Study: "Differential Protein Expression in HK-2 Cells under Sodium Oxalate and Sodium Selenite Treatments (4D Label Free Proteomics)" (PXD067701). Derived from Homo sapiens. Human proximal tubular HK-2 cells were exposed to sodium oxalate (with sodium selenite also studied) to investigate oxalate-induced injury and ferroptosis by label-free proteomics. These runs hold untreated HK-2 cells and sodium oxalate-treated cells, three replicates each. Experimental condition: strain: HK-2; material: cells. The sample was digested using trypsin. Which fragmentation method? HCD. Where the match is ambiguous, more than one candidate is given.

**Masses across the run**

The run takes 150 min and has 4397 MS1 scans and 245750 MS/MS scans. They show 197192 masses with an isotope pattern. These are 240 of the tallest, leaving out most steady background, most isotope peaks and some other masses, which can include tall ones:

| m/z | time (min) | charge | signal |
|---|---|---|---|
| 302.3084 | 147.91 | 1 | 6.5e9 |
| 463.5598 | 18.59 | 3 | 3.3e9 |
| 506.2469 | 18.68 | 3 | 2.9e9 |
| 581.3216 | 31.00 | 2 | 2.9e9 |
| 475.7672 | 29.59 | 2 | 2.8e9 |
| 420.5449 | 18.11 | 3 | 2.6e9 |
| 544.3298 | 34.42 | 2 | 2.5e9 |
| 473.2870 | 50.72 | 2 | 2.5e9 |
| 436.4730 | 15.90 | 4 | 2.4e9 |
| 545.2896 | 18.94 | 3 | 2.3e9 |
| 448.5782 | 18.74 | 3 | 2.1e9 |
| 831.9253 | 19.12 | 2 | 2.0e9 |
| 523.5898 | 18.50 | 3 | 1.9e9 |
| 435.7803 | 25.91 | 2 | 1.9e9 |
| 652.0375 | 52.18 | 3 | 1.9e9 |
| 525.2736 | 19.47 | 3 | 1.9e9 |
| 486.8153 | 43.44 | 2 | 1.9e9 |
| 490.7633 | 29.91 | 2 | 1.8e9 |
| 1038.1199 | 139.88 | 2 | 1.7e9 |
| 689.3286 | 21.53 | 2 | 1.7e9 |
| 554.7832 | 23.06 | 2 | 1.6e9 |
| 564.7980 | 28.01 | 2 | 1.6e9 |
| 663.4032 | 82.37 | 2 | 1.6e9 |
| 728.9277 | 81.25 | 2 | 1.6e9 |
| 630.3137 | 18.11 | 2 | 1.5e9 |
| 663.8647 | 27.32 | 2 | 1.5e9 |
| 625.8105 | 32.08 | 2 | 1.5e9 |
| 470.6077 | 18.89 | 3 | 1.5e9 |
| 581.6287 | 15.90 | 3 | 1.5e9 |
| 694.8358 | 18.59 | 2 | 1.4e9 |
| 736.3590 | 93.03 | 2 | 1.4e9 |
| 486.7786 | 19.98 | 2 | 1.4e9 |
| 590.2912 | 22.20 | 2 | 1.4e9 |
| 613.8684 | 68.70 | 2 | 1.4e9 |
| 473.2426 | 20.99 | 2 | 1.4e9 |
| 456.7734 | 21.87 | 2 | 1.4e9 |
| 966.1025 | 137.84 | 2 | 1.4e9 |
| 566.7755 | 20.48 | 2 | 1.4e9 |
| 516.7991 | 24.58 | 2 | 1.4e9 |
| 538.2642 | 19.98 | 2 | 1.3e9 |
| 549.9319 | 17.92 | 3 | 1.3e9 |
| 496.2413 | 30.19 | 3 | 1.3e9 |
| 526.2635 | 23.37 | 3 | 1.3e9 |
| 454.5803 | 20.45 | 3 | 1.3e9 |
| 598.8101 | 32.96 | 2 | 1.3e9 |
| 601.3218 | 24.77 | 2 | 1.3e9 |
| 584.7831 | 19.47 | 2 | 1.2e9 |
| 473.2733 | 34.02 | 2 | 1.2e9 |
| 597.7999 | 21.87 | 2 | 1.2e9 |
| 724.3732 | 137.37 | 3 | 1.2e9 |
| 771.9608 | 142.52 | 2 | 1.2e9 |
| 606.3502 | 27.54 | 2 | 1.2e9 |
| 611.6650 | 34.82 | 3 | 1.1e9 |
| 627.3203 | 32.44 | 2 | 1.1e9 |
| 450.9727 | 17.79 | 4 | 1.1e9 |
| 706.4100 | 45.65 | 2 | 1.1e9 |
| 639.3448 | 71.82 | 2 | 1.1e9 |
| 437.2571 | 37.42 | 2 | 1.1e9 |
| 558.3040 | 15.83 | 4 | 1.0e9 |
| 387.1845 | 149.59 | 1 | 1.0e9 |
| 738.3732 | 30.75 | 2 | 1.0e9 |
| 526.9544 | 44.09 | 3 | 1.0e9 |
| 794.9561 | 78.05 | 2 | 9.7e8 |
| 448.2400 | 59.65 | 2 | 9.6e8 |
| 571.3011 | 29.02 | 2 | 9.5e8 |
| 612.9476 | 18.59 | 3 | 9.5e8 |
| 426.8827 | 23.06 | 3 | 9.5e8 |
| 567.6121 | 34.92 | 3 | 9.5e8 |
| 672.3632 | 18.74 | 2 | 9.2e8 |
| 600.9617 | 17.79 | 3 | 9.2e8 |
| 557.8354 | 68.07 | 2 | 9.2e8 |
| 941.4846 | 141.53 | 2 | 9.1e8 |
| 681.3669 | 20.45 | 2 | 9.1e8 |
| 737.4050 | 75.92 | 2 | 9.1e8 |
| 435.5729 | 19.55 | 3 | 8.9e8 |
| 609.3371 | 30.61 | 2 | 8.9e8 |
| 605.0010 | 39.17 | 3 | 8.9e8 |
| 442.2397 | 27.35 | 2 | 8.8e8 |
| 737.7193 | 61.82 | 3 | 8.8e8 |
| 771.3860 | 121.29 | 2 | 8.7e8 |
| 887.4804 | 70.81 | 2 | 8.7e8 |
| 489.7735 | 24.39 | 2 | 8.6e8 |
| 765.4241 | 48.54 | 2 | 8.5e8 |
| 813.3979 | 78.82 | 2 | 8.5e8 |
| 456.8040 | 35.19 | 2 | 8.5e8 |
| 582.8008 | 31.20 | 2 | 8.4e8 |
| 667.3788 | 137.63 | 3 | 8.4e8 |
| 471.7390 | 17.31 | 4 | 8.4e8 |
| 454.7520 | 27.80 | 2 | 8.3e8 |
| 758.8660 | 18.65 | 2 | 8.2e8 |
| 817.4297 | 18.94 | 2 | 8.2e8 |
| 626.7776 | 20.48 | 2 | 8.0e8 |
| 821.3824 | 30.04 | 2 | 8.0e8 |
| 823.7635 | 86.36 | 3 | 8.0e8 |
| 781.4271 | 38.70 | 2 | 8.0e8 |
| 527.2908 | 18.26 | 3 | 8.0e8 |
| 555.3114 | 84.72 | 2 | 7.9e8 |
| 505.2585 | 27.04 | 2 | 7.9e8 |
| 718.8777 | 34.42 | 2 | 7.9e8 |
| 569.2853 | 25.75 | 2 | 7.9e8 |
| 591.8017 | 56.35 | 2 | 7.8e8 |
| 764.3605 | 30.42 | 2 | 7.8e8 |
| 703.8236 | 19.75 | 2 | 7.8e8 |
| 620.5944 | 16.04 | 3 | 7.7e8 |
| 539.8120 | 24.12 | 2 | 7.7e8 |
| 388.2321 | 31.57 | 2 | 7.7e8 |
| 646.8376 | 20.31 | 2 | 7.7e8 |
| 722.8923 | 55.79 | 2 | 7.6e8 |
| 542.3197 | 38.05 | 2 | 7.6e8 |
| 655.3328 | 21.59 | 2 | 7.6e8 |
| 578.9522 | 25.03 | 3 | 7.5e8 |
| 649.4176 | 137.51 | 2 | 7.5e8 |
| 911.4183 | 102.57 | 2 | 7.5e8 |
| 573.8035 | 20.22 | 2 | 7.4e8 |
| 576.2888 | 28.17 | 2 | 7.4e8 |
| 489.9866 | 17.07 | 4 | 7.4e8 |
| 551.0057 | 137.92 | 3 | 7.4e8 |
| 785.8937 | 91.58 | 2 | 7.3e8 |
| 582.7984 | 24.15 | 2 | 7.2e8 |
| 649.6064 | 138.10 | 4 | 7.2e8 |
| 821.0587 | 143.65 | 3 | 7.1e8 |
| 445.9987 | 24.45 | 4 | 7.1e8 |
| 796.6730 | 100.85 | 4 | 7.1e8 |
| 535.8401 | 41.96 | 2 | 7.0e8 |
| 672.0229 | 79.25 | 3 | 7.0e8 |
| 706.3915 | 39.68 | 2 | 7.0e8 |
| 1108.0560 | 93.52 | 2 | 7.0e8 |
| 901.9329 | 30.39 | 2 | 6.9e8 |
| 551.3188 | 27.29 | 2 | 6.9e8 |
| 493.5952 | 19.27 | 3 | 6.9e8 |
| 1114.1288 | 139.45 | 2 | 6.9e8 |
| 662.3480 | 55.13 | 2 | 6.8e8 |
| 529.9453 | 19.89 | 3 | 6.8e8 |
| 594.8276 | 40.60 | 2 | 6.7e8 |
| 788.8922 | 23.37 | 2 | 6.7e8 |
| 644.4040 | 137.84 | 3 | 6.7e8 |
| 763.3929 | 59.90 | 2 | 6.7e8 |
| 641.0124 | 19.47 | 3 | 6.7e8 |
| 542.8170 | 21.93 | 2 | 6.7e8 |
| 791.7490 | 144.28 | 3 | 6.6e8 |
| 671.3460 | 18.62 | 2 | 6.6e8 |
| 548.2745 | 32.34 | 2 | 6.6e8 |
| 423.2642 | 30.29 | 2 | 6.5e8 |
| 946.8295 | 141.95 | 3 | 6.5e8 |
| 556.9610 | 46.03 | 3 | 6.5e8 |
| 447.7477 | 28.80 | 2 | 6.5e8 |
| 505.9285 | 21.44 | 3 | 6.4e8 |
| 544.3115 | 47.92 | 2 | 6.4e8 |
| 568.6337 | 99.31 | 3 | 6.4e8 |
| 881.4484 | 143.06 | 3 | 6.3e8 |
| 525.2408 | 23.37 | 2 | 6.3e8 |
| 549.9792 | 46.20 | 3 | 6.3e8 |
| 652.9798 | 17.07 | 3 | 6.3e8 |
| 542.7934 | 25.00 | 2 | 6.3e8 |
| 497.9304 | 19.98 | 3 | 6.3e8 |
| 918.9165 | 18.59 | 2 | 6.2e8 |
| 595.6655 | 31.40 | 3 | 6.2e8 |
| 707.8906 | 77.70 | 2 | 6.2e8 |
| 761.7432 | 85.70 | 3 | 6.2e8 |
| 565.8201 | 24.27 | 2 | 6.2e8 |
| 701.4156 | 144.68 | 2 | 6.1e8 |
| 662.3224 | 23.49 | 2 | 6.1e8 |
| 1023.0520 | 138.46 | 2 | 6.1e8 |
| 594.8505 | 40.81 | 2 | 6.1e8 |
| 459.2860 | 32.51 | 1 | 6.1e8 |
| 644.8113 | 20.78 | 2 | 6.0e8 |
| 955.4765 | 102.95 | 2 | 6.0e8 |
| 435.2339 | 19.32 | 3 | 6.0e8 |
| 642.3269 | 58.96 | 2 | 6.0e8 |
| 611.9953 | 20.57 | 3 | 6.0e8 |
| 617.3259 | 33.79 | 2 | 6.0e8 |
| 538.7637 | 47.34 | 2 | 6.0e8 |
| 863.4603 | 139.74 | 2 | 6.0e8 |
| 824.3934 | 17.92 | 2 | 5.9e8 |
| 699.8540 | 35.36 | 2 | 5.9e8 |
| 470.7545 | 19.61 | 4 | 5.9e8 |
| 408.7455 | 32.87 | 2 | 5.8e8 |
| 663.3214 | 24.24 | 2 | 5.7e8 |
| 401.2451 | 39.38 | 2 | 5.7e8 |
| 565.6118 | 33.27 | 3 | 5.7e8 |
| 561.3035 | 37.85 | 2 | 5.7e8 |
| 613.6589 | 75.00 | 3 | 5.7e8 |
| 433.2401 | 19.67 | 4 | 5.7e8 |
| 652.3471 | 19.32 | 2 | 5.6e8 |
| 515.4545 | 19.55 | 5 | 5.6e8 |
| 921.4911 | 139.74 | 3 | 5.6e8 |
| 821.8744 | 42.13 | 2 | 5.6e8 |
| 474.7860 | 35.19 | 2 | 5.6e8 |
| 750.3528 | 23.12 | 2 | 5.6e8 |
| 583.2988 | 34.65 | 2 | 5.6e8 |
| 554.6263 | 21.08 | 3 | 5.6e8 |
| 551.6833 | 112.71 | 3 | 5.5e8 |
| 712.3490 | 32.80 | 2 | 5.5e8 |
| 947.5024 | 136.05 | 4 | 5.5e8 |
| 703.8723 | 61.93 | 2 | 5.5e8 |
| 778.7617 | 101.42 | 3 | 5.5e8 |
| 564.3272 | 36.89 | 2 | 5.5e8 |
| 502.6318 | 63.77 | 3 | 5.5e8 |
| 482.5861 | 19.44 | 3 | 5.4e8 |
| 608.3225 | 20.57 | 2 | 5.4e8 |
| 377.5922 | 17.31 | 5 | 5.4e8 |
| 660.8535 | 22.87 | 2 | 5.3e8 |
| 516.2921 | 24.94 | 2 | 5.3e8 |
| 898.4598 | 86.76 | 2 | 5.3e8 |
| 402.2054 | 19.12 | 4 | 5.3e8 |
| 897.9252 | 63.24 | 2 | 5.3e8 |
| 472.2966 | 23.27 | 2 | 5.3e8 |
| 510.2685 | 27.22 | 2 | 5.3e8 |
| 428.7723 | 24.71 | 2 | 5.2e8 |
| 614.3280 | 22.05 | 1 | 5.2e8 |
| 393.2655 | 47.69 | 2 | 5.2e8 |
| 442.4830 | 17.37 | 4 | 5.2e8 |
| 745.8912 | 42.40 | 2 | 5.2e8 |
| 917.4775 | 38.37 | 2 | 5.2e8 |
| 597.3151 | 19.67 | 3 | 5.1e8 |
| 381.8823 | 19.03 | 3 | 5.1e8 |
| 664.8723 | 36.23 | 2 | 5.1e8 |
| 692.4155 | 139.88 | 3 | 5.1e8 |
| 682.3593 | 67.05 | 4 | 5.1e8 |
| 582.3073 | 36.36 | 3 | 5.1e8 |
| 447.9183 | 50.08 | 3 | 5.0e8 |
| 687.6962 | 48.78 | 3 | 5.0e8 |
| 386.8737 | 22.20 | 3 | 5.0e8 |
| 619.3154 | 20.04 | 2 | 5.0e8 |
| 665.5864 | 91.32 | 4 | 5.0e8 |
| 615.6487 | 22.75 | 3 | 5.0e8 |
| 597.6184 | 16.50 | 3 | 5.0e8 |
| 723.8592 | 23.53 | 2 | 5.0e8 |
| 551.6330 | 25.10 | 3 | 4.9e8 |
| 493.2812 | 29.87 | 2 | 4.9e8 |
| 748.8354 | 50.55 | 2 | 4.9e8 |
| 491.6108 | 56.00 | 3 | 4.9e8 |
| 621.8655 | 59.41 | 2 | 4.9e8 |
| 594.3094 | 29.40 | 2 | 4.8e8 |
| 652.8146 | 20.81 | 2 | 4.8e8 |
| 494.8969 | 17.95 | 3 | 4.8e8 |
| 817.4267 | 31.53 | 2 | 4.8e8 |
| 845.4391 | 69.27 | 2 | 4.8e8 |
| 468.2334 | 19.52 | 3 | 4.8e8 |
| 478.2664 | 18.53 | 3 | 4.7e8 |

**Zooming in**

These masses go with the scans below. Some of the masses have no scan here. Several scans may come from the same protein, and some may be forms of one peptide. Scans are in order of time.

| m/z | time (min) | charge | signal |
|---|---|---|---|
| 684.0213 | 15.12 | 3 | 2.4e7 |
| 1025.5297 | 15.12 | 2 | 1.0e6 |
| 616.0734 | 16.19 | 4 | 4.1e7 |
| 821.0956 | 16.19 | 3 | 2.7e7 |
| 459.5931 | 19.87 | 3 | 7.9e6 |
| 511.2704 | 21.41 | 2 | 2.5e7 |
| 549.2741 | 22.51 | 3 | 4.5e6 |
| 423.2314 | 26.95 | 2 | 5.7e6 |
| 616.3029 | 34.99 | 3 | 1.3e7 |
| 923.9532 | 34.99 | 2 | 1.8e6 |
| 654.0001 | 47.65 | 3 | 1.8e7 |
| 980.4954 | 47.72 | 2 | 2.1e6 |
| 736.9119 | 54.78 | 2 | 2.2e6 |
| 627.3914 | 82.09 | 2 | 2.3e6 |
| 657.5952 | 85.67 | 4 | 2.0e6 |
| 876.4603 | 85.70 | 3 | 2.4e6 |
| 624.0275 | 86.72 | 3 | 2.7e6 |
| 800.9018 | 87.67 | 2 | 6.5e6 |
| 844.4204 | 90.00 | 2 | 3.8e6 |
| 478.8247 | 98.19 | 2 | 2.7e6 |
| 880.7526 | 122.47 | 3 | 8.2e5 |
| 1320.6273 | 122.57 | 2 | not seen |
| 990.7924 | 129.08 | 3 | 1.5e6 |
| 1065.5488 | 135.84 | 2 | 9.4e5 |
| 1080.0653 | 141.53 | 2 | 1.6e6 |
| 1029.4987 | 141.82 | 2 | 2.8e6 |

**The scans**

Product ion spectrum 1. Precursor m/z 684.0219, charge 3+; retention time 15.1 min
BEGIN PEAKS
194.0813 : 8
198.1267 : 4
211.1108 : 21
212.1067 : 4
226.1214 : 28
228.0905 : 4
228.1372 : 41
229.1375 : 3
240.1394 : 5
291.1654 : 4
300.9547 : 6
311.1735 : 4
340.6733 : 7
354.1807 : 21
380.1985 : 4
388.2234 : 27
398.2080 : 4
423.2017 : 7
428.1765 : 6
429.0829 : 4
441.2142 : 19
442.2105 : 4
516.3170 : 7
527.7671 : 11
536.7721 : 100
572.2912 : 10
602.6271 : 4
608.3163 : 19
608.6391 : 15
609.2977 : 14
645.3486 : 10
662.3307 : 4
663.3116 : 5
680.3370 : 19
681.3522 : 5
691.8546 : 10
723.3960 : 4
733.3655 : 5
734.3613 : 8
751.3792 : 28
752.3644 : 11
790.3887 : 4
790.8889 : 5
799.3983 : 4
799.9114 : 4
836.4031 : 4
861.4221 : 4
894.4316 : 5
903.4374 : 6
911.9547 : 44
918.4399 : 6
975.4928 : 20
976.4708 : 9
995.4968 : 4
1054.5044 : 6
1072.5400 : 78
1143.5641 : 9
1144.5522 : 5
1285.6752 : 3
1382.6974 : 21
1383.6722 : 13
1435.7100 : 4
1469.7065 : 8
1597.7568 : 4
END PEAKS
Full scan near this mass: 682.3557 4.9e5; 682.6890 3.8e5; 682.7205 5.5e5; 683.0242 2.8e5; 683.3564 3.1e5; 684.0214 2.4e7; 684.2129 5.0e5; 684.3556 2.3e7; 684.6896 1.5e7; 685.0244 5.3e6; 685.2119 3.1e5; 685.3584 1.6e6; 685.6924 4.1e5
Best candidate: VQPQQSPAAAPGGTDEKPSGK
Confidence: 99%
Peak annotations: 198.1267 is int. QP-CO, 211.1108 is b2-NH3, 226.1214 is int. QP, 228.1372 is b2, 291.1654 is y3, 311.1735 is int. PAAA, 354.1807 is int. QPQ, 388.2234 is y4, 428.1765 is int. PGGTD, 441.2142 is int. PQQS, 516.3170 is y5, 527.7671 is y11-H2O 2+, 536.7721 is y11 2+, 572.2912 is y12 2+, 609.2977 is int. PQQSPA, 645.3486 is y6, 691.8546 is y15 2+, 790.3887 is y17-H2O 2+, 790.8889 is y17-NH3 2+, 799.3983 is y17 2+, 861.4221 is y8, 903.4374 is y19-NH3 2+, 911.9547 is y19 2+, 918.4399 is y9, 975.4928 is y10, 1054.5044 is y11-H2O, 1072.5400 is y11, 1143.5641 is y12, 1382.6974 is y15, 1469.7065 is y16, 1597.7568 is y17

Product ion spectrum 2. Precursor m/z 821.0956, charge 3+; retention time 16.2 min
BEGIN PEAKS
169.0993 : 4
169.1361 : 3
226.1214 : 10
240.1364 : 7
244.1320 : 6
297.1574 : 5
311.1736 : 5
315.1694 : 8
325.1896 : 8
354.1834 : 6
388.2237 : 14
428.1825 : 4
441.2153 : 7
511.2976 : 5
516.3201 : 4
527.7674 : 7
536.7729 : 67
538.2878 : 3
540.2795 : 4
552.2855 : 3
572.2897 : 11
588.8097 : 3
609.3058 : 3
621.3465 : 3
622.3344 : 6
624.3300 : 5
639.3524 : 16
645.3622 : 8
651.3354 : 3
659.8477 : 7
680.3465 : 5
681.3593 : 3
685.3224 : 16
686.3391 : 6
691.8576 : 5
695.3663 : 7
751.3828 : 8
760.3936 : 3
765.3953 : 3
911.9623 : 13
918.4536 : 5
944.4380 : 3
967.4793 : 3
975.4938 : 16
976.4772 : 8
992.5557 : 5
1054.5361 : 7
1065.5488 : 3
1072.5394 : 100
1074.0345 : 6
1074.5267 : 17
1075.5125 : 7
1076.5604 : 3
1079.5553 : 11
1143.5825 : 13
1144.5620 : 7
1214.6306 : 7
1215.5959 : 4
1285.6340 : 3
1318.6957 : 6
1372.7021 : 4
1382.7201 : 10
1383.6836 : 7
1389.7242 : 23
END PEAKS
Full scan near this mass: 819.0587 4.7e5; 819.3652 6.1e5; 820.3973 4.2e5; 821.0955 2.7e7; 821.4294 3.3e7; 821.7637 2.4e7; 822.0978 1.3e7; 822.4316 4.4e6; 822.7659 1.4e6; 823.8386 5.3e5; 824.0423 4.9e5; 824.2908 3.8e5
Against scan 1, the neutral mass is about 411.22 Da heavier. Recurring here: that scan's y9, y11, y11 2+, y12, y12 2+, y15, y15 2+ and y19 2+. Shifted by that mass: scan 1's b2 to 639.3524 (b6 here).
Best candidate: DKAPVQPQQSPAAAPGGTDEKPSGK
Confidence: 99%
Peak annotations: 169.0993 is int. AP, 226.1214 is b2-H2O, 240.1364 is int. PAA, 244.1320 is b2, 297.1574 is b3-H2O, 311.1736 is b6-H2O 2+, 315.1694 is b3, 325.1896 is int. PVQ, 354.1834 is int. QPQ, 388.2237 is y4, 428.1825 is int. PGGTD, 441.2153 is int. PQQS, 511.2976 is b5, 516.3201 is y5, 527.7674 is y11-H2O 2+, 536.7729 is y11 2+, 540.2795 is b10 2+, 572.2897 is y12 2+, 588.8097 is b11 2+, 609.3058 is int. PQQSPA, 621.3465 is b6-H2O, 622.3344 is b6-NH3, 624.3300 is b12 2+, 639.3524 is b6, 645.3622 is y6, 651.3354 is b13-NH3 2+, 659.8477 is b13 2+, 691.8576 is y15 2+, 695.3663 is b14 2+, 760.3936 is y7, 911.9623 is y19 2+, 918.4536 is y9, 967.4793 is y20-NH3 2+, 975.4938 is b9-NH3, 1054.5361 is y11-H2O, 1065.5488 is y22-NH3 2+, 1072.5394 is y11, 1079.5553 is b10, 1143.5825 is y12, 1318.6957 is b13, 1372.7021 is b14-NH3, 1382.7201 is y15, 1389.7242 is b14

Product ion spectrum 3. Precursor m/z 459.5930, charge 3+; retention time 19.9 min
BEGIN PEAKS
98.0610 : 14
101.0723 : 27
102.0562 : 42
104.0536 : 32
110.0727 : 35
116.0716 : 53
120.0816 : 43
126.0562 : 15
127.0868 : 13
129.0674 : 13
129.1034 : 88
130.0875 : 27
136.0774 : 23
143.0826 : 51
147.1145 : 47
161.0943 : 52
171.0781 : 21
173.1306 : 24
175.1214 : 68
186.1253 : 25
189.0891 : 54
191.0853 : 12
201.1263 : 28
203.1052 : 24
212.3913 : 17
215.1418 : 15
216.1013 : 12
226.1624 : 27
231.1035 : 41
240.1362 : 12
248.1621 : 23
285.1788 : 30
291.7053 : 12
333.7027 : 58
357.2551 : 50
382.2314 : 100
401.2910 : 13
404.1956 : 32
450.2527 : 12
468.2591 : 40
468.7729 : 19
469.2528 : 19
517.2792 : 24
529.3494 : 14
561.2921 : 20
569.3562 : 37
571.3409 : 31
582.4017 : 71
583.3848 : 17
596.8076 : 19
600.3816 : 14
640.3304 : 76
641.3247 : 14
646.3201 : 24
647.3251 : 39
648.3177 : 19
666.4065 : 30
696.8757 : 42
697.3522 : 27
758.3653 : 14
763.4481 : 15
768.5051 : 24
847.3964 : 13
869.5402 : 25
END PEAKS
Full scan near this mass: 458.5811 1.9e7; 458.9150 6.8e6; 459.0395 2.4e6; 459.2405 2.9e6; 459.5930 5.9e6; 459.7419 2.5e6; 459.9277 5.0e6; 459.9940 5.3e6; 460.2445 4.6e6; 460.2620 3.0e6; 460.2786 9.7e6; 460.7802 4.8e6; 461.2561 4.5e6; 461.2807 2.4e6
Best candidate: STTSMTSVPKPLK
Confidence: 99%
Peak annotations: 104.0536 is imm M, 129.1034 is y1-H2O, 130.0875 is y1-NH3, 147.1145 is y1, 161.0943 is a2, 171.0781 is b2-H2O, 189.0891 is b2, 291.7053 is y5 2+, 357.2551 is y3, 582.4017 is y5, 768.5051 is y7

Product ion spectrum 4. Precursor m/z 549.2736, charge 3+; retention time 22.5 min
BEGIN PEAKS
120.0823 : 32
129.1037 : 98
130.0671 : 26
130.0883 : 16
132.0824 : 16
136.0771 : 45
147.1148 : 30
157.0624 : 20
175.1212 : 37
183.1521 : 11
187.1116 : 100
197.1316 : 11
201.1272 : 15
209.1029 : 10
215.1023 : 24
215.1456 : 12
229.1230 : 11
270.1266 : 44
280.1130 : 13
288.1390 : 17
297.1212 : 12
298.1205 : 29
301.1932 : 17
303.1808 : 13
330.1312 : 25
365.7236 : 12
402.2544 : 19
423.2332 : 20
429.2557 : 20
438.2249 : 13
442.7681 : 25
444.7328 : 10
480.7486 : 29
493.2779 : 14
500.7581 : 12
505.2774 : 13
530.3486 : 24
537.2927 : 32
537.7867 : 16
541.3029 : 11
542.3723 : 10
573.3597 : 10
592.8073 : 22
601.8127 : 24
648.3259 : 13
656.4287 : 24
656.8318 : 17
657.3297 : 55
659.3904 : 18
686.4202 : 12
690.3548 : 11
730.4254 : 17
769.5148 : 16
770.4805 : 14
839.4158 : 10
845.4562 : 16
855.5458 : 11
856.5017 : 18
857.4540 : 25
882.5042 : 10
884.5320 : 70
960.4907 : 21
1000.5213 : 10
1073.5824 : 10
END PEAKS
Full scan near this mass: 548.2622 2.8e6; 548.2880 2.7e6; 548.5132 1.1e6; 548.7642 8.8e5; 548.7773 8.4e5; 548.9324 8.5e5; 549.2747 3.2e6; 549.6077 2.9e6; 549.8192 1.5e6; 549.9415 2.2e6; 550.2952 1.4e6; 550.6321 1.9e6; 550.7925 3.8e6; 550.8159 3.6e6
Best candidate: EWQELDDAEKVQR
Confidence: 99%
Peak annotations: 175.1212 is y1, 288.1390 is a2, 298.1205 is b2-H2O, 303.1808 is y2, 365.7236 is y6 2+, 402.2544 is y3, 423.2332 is y7 2+, 480.7486 is y8 2+, 530.3486 is y4, 537.2927 is y9 2+, 592.8073 is y10-H2O 2+, 601.8127 is y10 2+, 656.8318 is y11-H2O 2+, 657.3297 is y11-NH3 2+, 659.3904 is y5, 730.4254 is y6, 845.4562 is y7, 960.4907 is y8, 1073.5824 is y9

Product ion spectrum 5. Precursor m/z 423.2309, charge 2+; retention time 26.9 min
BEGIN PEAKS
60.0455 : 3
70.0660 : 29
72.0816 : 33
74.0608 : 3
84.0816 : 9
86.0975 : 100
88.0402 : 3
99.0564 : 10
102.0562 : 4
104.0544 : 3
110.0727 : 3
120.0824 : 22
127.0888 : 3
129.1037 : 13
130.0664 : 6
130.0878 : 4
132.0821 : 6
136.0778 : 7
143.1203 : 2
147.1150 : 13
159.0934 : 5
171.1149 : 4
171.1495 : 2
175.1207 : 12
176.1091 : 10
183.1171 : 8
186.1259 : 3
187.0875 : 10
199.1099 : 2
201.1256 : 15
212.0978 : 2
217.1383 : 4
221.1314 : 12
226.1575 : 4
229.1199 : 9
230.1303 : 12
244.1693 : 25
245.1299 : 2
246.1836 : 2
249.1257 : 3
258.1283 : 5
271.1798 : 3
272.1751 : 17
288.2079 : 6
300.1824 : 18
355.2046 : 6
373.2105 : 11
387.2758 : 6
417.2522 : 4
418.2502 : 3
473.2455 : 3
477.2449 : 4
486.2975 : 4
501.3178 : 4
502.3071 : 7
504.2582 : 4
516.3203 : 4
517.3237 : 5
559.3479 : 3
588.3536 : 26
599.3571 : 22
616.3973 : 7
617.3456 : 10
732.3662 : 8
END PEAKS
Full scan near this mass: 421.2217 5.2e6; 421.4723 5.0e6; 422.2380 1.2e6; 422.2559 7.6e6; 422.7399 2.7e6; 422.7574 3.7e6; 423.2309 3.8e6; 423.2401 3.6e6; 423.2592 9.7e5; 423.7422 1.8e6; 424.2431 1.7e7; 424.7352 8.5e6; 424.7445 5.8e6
Best candidate: LDIMEPK
Confidence: 99%
Peak annotations: 70.0660 is imm P, 84.0816 is imm K-NH3, 86.0975 is imm L/I, 88.0402 is imm D, 102.0562 is imm E, 104.0544 is imm M, 129.1037 is y1-H2O, 130.0878 is y1-NH3, 147.1150 is y1, 201.1256 is a2, 226.1575 is y2-H2O, 229.1199 is b2, 244.1693 is y2, 355.2046 is y3-H2O, 373.2105 is y3, 473.2455 is b4, 504.2582 is y4, 617.3456 is y5, 732.3662 is y6

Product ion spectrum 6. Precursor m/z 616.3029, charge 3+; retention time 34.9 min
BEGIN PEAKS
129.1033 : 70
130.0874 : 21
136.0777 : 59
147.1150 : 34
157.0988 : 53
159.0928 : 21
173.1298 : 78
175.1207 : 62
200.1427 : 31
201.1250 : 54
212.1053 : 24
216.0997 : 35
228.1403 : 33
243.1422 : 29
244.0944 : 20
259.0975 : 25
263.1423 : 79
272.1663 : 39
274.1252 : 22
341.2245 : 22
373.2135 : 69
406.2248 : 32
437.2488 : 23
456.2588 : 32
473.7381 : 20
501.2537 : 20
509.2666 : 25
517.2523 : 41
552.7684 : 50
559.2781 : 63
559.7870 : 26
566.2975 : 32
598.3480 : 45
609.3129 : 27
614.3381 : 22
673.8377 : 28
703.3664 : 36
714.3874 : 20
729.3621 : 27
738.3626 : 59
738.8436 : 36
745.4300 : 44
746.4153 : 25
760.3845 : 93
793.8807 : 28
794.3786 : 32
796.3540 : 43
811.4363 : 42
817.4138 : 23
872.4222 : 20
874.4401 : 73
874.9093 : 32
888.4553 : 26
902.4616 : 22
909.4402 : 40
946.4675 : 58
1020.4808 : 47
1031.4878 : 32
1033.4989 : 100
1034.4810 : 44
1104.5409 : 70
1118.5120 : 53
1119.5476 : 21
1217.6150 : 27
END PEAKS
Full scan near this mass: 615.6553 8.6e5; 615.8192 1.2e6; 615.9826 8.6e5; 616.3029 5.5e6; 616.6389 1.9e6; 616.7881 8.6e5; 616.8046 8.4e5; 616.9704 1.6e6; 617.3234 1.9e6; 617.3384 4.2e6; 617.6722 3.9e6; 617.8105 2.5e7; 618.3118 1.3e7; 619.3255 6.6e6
Best candidate: VGSQEELASWGHEYVR
Confidence: 99%
Peak annotations: 129.1033 is a2, 136.0777 is imm Y, 157.0988 is b2, 159.0928 is imm W, 175.1207 is y1, 272.1663 is int. LAS, 437.2488 is y3, 473.7381 is y7 2+, 517.2523 is y8 2+, 552.7684 is y9 2+, 566.2975 is y4, 609.3129 is y10 2+, 673.8377 is y11 2+, 703.3664 is y5, 729.3621 is y12-H2O 2+, 738.3626 is y12 2+, 760.3845 is y6, 793.8807 is y13-NH3 2+, 794.3786 is y13-NH3 2+ iso1, 946.4675 is y7, 1033.4989 is y8, 1104.5409 is y9, 1217.6150 is y10

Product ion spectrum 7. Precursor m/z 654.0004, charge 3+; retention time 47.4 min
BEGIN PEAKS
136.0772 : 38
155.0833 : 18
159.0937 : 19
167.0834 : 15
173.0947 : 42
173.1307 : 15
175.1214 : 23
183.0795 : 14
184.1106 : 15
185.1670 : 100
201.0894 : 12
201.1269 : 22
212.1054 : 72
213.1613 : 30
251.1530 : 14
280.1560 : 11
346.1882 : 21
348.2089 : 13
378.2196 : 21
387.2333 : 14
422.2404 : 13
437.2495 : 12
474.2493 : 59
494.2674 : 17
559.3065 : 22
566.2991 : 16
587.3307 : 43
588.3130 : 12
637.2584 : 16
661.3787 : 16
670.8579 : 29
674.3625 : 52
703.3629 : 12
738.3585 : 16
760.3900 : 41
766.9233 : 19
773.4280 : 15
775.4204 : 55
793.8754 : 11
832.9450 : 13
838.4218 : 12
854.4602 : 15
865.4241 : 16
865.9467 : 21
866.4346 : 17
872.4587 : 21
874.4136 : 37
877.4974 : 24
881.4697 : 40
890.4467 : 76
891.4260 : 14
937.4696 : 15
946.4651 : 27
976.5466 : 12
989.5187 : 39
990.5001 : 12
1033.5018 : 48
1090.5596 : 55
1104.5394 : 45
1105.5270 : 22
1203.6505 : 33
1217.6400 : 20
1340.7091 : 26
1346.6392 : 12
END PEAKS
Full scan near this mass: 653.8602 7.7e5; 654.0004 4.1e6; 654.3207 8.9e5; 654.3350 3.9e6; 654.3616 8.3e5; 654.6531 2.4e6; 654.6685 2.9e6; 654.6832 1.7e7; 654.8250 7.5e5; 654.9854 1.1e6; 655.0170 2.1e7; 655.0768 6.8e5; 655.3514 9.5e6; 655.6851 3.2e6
Against scan 6, this peptide measures about 113.09 Da heavier. Recurring here: that scan's y4, y5, y6, y7, y8, y9, y10 and y12 2+.
Best candidate: LVGSQEELASWGHEYVR
Confidence: 99%
Peak annotations: 136.0772 is imm Y, 159.0937 is imm W, 175.1214 is y1, 185.1670 is a2, 213.1613 is b2, 437.2495 is y3, 566.2991 is y4, 703.3629 is y5, 738.3585 is y12 2+, 760.3900 is y6, 793.8754 is y13-NH3 2+, 865.4241 is y15-H2O 2+, 874.4136 is y15 2+, 946.4651 is y7, 1033.5018 is y8, 1104.5394 is y9, 1217.6400 is y10
Further peaks fit a co-eluting peptide: EAPNPIHLTVDTSLQNGR (3+, m/z 654.68): 201.0894 is b2, 346.1882 is y3, 474.2493 is y4, 587.3307 is y5, 674.3625 is y6, 775.4204 is y7, 890.4467 is y8, 989.5187 is y9, 1090.5596 is y10, 1203.6505 is y11, 1340.7091 is y12

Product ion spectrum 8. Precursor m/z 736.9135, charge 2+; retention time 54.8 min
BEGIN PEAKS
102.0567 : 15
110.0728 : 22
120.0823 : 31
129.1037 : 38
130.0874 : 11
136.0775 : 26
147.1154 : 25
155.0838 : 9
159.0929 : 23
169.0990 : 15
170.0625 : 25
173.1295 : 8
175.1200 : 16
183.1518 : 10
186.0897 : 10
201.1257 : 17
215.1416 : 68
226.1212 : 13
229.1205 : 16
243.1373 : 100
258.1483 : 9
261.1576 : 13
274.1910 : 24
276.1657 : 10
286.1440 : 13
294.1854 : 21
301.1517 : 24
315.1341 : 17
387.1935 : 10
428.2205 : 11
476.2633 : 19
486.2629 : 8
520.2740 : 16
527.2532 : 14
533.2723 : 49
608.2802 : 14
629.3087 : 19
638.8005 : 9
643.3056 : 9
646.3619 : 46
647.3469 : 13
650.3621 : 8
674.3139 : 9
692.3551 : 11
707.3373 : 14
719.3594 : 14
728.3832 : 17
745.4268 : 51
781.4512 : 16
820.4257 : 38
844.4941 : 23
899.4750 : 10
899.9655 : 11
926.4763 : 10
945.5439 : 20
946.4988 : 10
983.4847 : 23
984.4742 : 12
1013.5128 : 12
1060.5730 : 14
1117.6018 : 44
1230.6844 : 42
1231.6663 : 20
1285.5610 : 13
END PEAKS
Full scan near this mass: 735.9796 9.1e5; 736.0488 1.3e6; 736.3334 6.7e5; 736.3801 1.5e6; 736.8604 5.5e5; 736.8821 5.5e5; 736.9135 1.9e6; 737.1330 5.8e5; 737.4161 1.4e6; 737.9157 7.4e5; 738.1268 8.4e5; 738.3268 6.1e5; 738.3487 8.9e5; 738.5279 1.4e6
Best candidate: LELGDTVVLGSQNK
Confidence: 99%
Peak annotations: 102.0567 is imm E, 129.1037 is y1-H2O, 130.0874 is y1-NH3, 147.1154 is y1, 173.1295 is int. TV-CO, 201.1257 is int. TV, 215.1416 is a2, 243.1373 is b2, 258.1483 is int. LGS, 261.1576 is y2, 286.1440 is int. LGD, 387.1935 is int. LGDT, 533.2723 is y5, 629.3087 is b6, 646.3619 is y6, 728.3832 is b7, 745.4268 is y7, 844.4941 is y8, 945.5439 is y9, 1060.5730 is y10, 1117.6018 is y11, 1230.6844 is y12

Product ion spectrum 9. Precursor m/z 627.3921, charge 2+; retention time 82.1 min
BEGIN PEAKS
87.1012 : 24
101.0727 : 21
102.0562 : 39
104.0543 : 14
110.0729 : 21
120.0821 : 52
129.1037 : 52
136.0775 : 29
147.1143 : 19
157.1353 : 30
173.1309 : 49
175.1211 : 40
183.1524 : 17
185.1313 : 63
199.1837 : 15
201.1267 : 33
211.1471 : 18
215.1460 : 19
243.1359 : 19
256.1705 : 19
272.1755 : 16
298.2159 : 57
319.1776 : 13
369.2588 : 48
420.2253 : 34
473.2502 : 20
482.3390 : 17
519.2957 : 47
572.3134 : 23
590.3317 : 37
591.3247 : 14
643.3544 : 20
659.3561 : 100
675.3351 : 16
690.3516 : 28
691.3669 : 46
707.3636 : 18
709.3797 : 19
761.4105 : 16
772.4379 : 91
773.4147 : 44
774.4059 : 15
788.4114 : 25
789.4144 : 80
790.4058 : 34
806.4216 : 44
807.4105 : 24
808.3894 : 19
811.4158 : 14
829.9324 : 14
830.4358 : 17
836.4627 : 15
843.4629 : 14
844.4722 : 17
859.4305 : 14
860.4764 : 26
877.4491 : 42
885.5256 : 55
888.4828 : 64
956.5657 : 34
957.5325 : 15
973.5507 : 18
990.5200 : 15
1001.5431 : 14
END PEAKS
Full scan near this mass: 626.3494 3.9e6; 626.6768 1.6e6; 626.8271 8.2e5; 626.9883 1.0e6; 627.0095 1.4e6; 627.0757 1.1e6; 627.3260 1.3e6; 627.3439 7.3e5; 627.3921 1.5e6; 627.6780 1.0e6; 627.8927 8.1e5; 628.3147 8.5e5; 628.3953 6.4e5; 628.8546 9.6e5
Best candidate: LALALISVSNPR
Confidence: 99%
Peak annotations: 157.1353 is a2, 175.1211 is y1, 185.1313 is b2, 256.1705 is int. ALA, 272.1755 is y2, 298.2159 is b3, 369.2588 is b4, 473.2502 is y4, 482.3390 is b5, 572.3134 is y5, 659.3561 is y6, 772.4379 is y7, 885.5256 is y8, 956.5657 is y9

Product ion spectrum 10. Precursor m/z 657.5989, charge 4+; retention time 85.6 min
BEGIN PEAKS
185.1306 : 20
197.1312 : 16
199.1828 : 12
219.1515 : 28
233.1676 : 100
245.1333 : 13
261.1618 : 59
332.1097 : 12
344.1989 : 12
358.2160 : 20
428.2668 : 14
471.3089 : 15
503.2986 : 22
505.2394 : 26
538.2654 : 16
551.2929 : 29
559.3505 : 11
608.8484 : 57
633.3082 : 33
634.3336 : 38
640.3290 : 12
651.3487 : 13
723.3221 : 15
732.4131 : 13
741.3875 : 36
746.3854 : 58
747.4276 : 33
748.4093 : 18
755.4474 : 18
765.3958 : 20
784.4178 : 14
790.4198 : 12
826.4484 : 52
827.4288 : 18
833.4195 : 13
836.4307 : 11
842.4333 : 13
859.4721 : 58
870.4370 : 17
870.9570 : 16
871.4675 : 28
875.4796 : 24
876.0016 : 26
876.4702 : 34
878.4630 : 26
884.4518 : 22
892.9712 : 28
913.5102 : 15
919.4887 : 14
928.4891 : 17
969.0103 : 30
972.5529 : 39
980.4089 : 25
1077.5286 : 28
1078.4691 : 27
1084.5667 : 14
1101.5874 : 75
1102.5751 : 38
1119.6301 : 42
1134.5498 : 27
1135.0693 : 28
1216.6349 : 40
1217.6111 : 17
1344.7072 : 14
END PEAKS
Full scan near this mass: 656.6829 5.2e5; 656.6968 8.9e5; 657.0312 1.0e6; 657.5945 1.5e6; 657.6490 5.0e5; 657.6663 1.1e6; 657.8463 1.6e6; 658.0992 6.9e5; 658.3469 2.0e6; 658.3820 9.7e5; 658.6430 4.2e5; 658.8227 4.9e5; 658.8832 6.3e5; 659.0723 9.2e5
Best candidate: IFVNGC[Carbamidomethyl]WVGIHKDPEQLMNTLR
Confidence: 99%
Peak annotations: 233.1676 is a2, 261.1618 is b2, 503.2986 is y4, 551.2929 is y9 2+, 633.3082 is b11-H2O 2+, 634.3336 is y5, 741.3875 is y12 2+, 747.4276 is y6, 826.4484 is y14 2+, 875.4796 is y7, 969.0103 is y16 2+, 1077.5286 is y18 2+, 1084.5667 is y9-NH3, 1101.5874 is y9, 1134.5498 is y19 2+, 1344.7072 is y11

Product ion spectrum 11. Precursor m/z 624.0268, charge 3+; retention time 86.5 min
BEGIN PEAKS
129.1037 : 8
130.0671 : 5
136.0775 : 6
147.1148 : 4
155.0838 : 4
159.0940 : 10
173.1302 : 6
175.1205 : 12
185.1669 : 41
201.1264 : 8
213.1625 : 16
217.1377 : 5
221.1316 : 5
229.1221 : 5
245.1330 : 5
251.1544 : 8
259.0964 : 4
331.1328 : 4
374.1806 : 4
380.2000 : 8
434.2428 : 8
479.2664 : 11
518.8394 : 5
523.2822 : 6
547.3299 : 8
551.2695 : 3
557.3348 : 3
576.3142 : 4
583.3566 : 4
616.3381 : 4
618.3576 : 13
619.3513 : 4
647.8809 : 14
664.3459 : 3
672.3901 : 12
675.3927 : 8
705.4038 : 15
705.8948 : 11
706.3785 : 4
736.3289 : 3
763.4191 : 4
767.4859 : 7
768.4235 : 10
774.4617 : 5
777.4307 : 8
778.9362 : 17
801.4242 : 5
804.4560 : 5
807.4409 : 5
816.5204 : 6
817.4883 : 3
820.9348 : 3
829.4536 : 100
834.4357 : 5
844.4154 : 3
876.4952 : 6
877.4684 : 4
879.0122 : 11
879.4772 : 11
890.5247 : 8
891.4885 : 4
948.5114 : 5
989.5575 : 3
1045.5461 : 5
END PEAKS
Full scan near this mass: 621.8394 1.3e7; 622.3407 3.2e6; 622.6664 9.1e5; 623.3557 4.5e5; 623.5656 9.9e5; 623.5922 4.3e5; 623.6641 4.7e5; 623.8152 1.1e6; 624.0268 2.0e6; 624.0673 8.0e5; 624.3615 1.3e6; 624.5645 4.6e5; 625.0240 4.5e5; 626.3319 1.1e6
Best candidate: LVTFDEELRPLPVSVR
Confidence: 99%
Peak annotations: 173.1302 is int. VT-CO, 175.1205 is y1, 185.1669 is a2, 201.1264 is int. VT, 213.1625 is b2, 259.0964 is int. EE, 518.8394 is y9 2+, 557.3348 is y5, 576.3142 is b5, 583.3566 is y10 2+, 618.3576 is parent-NH3 3+, 647.8809 is y11 2+, 705.4038 is y12 2+, 705.8948 is b12 2+, 767.4859 is y7, 778.9362 is y13 2+, 820.9348 is y14-NH3 2+, 829.4536 is y14 2+

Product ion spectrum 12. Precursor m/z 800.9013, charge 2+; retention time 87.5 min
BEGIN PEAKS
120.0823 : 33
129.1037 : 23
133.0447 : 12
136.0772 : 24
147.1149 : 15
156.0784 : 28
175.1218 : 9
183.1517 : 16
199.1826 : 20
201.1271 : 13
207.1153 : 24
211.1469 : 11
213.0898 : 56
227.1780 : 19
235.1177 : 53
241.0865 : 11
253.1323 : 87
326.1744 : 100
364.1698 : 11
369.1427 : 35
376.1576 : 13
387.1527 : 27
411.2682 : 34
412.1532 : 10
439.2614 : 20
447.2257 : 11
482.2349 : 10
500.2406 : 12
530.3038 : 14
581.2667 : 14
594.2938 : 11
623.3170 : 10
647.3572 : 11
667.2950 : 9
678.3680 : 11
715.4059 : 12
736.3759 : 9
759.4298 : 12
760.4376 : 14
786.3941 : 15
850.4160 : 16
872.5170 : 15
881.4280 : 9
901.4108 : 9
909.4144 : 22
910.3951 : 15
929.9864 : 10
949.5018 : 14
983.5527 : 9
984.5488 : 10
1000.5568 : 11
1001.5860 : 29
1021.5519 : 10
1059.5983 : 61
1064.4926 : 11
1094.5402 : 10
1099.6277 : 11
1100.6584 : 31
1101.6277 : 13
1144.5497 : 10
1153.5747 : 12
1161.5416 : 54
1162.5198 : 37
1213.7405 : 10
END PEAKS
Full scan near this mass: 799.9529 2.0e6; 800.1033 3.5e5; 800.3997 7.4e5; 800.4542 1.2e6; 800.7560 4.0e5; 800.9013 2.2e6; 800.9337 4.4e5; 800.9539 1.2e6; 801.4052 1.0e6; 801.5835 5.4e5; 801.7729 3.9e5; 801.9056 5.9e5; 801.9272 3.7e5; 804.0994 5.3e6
Best candidate: SFVNGFVNAAFGQDK
Confidence: 85%
Peak annotations: 120.0823 is imm F, 129.1037 is y1-H2O, 147.1149 is y1, 207.1153 is a2, 447.2257 is y4, 594.2938 is y5, 736.3759 is y7, 850.4160 is y8, 1153.5747 is y11

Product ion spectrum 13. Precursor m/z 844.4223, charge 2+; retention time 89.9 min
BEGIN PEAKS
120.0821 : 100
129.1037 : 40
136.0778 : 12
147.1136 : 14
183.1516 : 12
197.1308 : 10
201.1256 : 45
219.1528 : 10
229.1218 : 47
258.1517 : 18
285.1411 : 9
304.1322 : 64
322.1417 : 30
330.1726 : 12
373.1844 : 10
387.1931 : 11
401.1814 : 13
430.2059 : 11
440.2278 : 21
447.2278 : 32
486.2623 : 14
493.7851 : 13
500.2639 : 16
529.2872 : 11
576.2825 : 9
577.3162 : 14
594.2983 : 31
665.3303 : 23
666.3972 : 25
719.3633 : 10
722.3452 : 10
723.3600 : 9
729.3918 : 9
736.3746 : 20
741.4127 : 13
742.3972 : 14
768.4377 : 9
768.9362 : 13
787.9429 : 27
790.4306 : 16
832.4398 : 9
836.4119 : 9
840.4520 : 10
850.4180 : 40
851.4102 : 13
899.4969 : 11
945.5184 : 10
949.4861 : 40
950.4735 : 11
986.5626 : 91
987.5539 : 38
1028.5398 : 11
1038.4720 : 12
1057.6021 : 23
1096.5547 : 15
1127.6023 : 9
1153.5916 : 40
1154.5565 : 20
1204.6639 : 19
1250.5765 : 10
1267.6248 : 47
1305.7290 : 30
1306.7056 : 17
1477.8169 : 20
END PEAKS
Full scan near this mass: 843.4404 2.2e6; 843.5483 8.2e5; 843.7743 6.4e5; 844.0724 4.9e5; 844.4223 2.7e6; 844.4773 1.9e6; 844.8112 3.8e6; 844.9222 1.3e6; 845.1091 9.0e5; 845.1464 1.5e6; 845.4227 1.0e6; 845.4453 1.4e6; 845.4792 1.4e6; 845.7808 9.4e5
Relative to scan 12, this peptide measures about 87.04 Da heavier. Recurring here: scan 12's y1, y4, y5, y7, y8 and y11.
Best candidate: SSFVNGFVNAAFGQDK
Confidence: 99%
Peak annotations: 120.0821 is imm F, 129.1037 is y1-H2O, 147.1136 is y1, 304.1322 is b3-H2O, 322.1417 is b3, 430.2059 is y4-NH3, 447.2278 is y4, 576.2825 is y5-H2O, 594.2983 is y5, 665.3303 is y6, 736.3746 is y7, 850.4180 is y8, 949.4861 is y9, 1096.5547 is y10, 1153.5916 is y11, 1250.5765 is y12-NH3, 1267.6248 is y12

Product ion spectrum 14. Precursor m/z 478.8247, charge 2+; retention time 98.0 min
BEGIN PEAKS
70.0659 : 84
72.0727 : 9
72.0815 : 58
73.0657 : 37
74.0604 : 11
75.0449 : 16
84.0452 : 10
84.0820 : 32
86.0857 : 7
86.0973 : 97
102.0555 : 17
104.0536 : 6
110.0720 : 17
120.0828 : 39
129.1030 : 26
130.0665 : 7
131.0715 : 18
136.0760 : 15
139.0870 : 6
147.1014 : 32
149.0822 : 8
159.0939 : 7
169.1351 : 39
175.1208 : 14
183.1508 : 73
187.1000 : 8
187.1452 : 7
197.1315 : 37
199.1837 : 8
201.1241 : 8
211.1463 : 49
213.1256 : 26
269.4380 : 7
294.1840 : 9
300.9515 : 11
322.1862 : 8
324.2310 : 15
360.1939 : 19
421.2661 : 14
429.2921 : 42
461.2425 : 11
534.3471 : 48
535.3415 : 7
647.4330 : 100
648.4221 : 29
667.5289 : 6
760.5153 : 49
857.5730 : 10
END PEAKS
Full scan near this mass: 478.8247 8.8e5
Best candidate: VPIIIVFR
Confidence: 99%
Peak annotations: 70.0659 is imm P, 72.0815 is imm V, 86.0973 is imm L/I, 120.0828 is imm F, 169.1351 is a2, 175.1208 is y1, 183.1508 is int. PI-CO, 197.1315 is b2, 211.1463 is int. PI, 322.1862 is y2, 324.2310 is int. PII, 421.2661 is y3, 429.2921 is y7 2+, 534.3471 is y4, 647.4330 is y5, 760.5153 is y6, 857.5730 is y7

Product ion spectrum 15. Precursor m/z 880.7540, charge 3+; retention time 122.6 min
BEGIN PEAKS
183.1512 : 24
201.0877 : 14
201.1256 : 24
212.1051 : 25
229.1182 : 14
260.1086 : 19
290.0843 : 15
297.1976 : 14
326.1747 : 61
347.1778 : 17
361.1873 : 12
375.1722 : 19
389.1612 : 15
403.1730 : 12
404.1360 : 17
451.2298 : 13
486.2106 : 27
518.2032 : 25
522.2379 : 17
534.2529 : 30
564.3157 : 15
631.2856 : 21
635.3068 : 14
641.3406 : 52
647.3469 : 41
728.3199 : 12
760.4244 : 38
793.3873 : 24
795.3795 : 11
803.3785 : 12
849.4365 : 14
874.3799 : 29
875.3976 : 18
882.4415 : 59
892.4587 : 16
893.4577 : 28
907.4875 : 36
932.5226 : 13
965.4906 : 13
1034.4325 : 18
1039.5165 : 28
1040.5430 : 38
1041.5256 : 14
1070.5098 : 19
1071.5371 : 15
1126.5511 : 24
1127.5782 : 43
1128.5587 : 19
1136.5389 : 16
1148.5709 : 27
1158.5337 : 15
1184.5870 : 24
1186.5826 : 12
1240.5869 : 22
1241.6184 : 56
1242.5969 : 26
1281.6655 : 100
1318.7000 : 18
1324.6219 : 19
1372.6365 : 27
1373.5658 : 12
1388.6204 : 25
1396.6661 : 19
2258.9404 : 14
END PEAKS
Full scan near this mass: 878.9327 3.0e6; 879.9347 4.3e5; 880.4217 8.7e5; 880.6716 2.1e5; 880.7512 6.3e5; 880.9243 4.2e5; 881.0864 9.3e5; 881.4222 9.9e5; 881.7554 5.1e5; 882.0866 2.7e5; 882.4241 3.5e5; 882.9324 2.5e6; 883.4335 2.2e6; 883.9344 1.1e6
Best candidate: DLC[Carbamidomethyl]ELNEC[Carbamidomethyl]PLDPGGYFIINGSEK
Confidence: 99%
Peak annotations: 201.1256 is a2, 212.1051 is int. PGG, 229.1182 is b2, 326.1747 is int. PLD, 522.2379 is int. PGGYF, 534.2529 is y5, 631.2856 is b5, 647.3469 is y6, 760.4244 is y7, 875.3976 is y16-NH3 2+, 907.4875 is y8, 1126.5511 is y20 2+, 1127.5782 is y10, 1184.5870 is y11, 1281.6655 is y12, 1396.6661 is y13

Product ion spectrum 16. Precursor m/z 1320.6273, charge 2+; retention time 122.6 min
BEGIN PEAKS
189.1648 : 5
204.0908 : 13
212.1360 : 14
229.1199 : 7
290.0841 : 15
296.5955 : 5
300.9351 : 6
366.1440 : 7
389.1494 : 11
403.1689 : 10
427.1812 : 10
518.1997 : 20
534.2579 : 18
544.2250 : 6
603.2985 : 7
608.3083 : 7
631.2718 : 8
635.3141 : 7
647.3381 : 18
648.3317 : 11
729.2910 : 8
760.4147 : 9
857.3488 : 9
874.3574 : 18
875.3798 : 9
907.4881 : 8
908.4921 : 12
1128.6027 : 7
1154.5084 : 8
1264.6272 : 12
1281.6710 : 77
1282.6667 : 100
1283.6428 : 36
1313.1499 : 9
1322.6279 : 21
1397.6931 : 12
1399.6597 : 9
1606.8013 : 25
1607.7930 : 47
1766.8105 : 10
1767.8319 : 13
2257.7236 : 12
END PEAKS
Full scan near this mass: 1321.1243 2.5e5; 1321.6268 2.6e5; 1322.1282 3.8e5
The same neutral mass as scan 15, in a different charge state and at about the same time. Shared peaks include scan 15's b2, b5, y5, y6, y7, y8 and y12.
Best candidate: DLC[Carbamidomethyl]ELNEC[Carbamidomethyl]PLDPGGYFIINGSEK
Confidence: 99%
Peak annotations: 229.1199 is b2, 389.1494 is b3, 518.1997 is b4, 534.2579 is y5, 631.2718 is b5, 647.3381 is y6, 760.4147 is y7, 857.3488 is b7-NH3, 874.3574 is b7, 907.4881 is y8, 1264.6272 is y12-NH3, 1281.6710 is y12, 1282.6667 is y12 iso1, 1606.8013 is y15, 1607.7930 is y15 iso1, 1766.8105 is y16

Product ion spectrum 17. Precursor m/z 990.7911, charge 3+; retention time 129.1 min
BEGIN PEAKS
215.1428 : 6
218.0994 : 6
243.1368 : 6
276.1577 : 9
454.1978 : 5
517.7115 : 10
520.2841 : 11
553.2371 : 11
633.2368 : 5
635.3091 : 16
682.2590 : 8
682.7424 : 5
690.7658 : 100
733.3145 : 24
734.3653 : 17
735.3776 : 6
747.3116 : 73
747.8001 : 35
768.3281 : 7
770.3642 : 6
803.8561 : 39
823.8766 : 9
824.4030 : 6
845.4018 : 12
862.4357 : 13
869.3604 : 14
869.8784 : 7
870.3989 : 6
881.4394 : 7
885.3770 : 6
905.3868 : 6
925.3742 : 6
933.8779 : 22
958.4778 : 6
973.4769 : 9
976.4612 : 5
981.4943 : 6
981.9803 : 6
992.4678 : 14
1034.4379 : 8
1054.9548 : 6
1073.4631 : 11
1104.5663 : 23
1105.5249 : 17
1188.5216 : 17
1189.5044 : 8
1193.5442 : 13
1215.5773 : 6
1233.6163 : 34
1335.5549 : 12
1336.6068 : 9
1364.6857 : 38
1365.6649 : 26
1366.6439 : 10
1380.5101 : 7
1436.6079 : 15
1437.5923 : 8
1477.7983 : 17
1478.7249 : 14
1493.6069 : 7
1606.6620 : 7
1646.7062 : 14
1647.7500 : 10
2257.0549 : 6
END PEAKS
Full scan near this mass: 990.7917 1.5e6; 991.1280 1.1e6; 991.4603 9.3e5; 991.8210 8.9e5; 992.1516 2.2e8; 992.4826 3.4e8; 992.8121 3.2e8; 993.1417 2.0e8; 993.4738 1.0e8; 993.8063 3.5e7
Best candidate: NMAHNAEHEAC[Carbamidomethyl]DLLMEIEQVDMLEK
Confidence: 99%
Peak annotations: 218.0994 is a2, 243.1368 is int. EI, 276.1577 is y2, 454.1978 is b4, 517.7115 is b9 2+, 520.2841 is y4, 553.2371 is b10 2+, 633.2368 is b11 2+, 635.3091 is y5, 682.2590 is b12-NH3 2+, 690.7658 is b12 2+, 734.3653 is y6, 747.3116 is b13 2+, 768.3281 is b7, 803.8561 is b14 2+, 845.4018 is y7-NH3, 862.4357 is y7, 869.3604 is b15 2+, 905.3868 is b8, 925.3742 is b16-NH3 2+, 933.8779 is b16 2+, 973.4769 is y8-H2O, 1054.9548 is b18 2+, 1104.5663 is y9, 1193.5442 is y20-NH3 2+, 1215.5773 is y10-H2O, 1233.6163 is y10, 1380.5101 is b12, 1493.6069 is b13, 1606.6620 is b14

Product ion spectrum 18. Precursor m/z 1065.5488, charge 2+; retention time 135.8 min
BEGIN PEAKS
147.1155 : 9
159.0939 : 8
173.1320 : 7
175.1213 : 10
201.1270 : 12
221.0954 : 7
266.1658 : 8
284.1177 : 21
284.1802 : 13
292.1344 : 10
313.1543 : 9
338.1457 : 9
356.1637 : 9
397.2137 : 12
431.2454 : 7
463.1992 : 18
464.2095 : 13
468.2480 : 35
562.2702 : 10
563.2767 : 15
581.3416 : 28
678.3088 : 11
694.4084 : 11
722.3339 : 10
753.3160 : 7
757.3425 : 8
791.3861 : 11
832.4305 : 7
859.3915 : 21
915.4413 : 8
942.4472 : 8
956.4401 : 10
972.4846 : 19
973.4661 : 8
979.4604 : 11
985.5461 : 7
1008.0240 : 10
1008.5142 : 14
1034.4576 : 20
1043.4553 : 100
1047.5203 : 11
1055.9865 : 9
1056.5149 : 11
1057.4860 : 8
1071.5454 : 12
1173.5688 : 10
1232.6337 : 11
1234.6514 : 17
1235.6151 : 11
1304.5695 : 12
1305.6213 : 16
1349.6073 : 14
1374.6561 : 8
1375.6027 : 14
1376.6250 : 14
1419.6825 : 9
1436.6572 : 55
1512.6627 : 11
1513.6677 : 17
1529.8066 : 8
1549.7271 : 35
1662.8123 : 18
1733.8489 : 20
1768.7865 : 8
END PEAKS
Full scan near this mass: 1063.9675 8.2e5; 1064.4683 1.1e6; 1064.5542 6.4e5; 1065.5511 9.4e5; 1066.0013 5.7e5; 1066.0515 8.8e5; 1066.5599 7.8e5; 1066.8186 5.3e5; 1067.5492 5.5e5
Best candidate: DPALALLSDYVLHNSNTMR
Confidence: 99%
Peak annotations: 175.1213 is y1, 397.2137 is b4, 468.2480 is b5, 694.4084 is b7, 722.3339 is y6, 859.3915 is y7, 972.4846 is y8, 1008.0240 is y18 2+, 1056.5149 is parent-H2O 2+, 1071.5454 is y9, 1349.6073 is y11, 1436.6572 is y12, 1549.7271 is y13, 1662.8123 is y14, 1733.8489 is y15

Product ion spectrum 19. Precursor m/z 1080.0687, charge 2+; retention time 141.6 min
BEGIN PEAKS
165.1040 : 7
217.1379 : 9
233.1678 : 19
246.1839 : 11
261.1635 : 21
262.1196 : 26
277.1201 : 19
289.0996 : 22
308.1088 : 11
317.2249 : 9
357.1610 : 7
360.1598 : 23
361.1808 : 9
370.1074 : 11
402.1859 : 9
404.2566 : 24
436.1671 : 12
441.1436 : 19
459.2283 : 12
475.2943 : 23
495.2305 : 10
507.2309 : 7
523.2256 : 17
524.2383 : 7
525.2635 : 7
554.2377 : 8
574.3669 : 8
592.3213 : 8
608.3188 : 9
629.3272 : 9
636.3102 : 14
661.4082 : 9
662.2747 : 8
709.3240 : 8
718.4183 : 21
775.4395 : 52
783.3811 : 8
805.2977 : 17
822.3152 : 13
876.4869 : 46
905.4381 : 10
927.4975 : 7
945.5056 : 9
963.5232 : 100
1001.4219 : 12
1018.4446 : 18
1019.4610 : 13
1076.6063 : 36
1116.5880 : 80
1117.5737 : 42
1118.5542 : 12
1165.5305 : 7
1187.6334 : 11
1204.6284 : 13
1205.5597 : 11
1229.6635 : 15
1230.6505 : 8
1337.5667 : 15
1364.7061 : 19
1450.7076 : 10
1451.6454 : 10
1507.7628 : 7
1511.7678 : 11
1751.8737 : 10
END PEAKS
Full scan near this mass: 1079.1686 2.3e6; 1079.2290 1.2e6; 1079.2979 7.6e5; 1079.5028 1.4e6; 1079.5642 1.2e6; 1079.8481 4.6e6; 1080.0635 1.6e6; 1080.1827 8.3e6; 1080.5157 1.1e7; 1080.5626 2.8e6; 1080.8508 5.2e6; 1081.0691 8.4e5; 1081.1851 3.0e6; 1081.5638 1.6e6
Best candidate: FIFPFDYLPAEQVC[Carbamidomethyl]TIAK
Confidence: 90%
Peak annotations: 233.1678 is a2, 261.1635 is b2, 592.3213 is y5, 1116.5880 is y10, 1229.6635 is y11, 1450.7076 is b12-H2O, 1507.7628 is y13, 1751.8737 is y15

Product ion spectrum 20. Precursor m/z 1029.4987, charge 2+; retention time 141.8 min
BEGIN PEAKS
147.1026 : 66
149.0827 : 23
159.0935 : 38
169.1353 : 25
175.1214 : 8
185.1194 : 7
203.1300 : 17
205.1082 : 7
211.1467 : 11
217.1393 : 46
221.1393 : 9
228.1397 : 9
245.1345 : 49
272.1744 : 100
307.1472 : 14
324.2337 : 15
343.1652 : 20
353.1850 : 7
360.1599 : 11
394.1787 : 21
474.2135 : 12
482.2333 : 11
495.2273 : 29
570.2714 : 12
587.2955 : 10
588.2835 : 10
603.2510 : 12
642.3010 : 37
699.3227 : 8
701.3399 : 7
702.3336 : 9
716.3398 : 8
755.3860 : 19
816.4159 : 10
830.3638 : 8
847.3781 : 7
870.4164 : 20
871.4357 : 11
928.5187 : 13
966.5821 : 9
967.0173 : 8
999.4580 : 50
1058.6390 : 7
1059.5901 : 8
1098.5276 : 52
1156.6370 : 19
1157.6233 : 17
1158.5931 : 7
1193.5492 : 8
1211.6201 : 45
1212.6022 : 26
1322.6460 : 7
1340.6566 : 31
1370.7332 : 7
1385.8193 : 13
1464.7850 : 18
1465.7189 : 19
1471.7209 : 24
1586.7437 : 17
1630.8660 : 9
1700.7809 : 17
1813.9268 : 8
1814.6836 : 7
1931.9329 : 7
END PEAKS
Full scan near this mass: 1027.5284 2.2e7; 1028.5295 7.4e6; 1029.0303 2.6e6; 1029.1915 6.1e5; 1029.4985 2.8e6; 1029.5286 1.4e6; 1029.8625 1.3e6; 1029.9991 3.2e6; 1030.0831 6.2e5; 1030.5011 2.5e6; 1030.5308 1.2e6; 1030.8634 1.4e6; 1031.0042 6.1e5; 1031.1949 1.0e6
Best candidate: LMLNDMELVEDIFTSC[Carbamidomethyl]K
Confidence: 99%
Peak annotations: 217.1393 is a2, 245.1345 is b2, 307.1472 is y2, 343.1652 is int. LND, 394.1787 is y3, 495.2273 is y4, 570.2714 is b5-NH3, 587.2955 is b5, 642.3010 is y5, 755.3860 is y6, 830.3638 is b7-NH3, 847.3781 is b7, 870.4164 is y7, 999.4580 is y8, 1098.5276 is y9, 1211.6201 is y10, 1322.6460 is y11-H2O, 1340.6566 is y11, 1586.7437 is y13, 1700.7809 is y14

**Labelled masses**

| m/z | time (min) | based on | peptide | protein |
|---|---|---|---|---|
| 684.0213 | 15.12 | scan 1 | VQPQQSPAAAPGGTDEKPSGK | PSMD2 |
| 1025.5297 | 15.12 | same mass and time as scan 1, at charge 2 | VQPQQSPAAAPGGTDEKPSGK | PSMD2 |
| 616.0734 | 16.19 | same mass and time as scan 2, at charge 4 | DKAPVQPQQSPAAAPGGTDEKPSGK | PSMD2 |
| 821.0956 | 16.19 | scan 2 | DKAPVQPQQSPAAAPGGTDEKPSGK | PSMD2 |
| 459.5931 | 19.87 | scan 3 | STTSMTSVPKPLK | PSMD2 |
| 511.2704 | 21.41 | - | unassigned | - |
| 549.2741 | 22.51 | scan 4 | EWQELDDAEKVQR | PSMD2 |
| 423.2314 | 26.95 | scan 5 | LDIMEPK | PSMD2 |
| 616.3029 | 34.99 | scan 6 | VGSQEELASWGHEYVR | PSMD2 |
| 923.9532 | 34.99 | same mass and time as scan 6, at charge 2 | VGSQEELASWGHEYVR | PSMD2 |
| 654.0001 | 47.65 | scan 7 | LVGSQEELASWGHEYVR | PSMD2 |
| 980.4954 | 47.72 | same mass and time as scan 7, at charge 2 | LVGSQEELASWGHEYVR | PSMD2 |
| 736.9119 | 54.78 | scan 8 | LELGDTVVLGSQNK | FZD6 |
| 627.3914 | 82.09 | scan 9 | LALALISVSNPR | PSMD2 |
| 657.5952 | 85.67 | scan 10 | IFVNGC[Carbamidomethyl]WVGIHKDPEQLMNTLR | POLR2B |
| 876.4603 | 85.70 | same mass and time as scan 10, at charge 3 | IFVNGC[Carbamidomethyl]WVGIHKDPEQLMNTLR | POLR2B |
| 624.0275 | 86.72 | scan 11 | LVTFDEELRPLPVSVR | PSMD2 |
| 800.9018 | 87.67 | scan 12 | SFVNGFVNAAFGQDK | PSMD2 |
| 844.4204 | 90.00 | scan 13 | SSFVNGFVNAAFGQDK | PSMD2 |
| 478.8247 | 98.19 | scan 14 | VPIIIVFR | POLR2B |
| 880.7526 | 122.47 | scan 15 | DLC[Carbamidomethyl]ELNEC[Carbamidomethyl]PLDPGGYFIINGSEK | POLR2B |
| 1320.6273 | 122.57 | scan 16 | DLC[Carbamidomethyl]ELNEC[Carbamidomethyl]PLDPGGYFIINGSEK | POLR2B |
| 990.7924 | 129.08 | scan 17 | NMAHNAEHEAC[Carbamidomethyl]DLLMEIEQVDMLEK | PSMD2 |
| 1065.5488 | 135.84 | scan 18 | DPALALLSDYVLHNSNTMR | PSMD2 |
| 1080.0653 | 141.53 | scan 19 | FIFPFDYLPAEQVC[Carbamidomethyl]TIAK | DYSF |
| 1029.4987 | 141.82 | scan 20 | LMLNDMELVEDIFTSC[Carbamidomethyl]K | PSMD2 |

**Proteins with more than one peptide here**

- Scans 1, 2, 3, 4, 5, 6, 7, 9, 11, 12, 13, 17, 18 and 20: 14 peptides of 26S proteasome non-ATPase regulatory subunit 2 (PSMD2, Q13200). These scans cover residues 7-31, 85-97, 144-160, 169-181, 195-219, 270-286, 337-343, 374-389, 460-478, 692-703 and 830-845 of its 908 residues.
- Scans 10, 14, 15 and 16: 3 peptides of DNA-directed RNA polymerase II subunit RPB2 (POLR2B, P30876). These scans cover residues 170-192, 267-274 and 567-588 of its 1174 residues.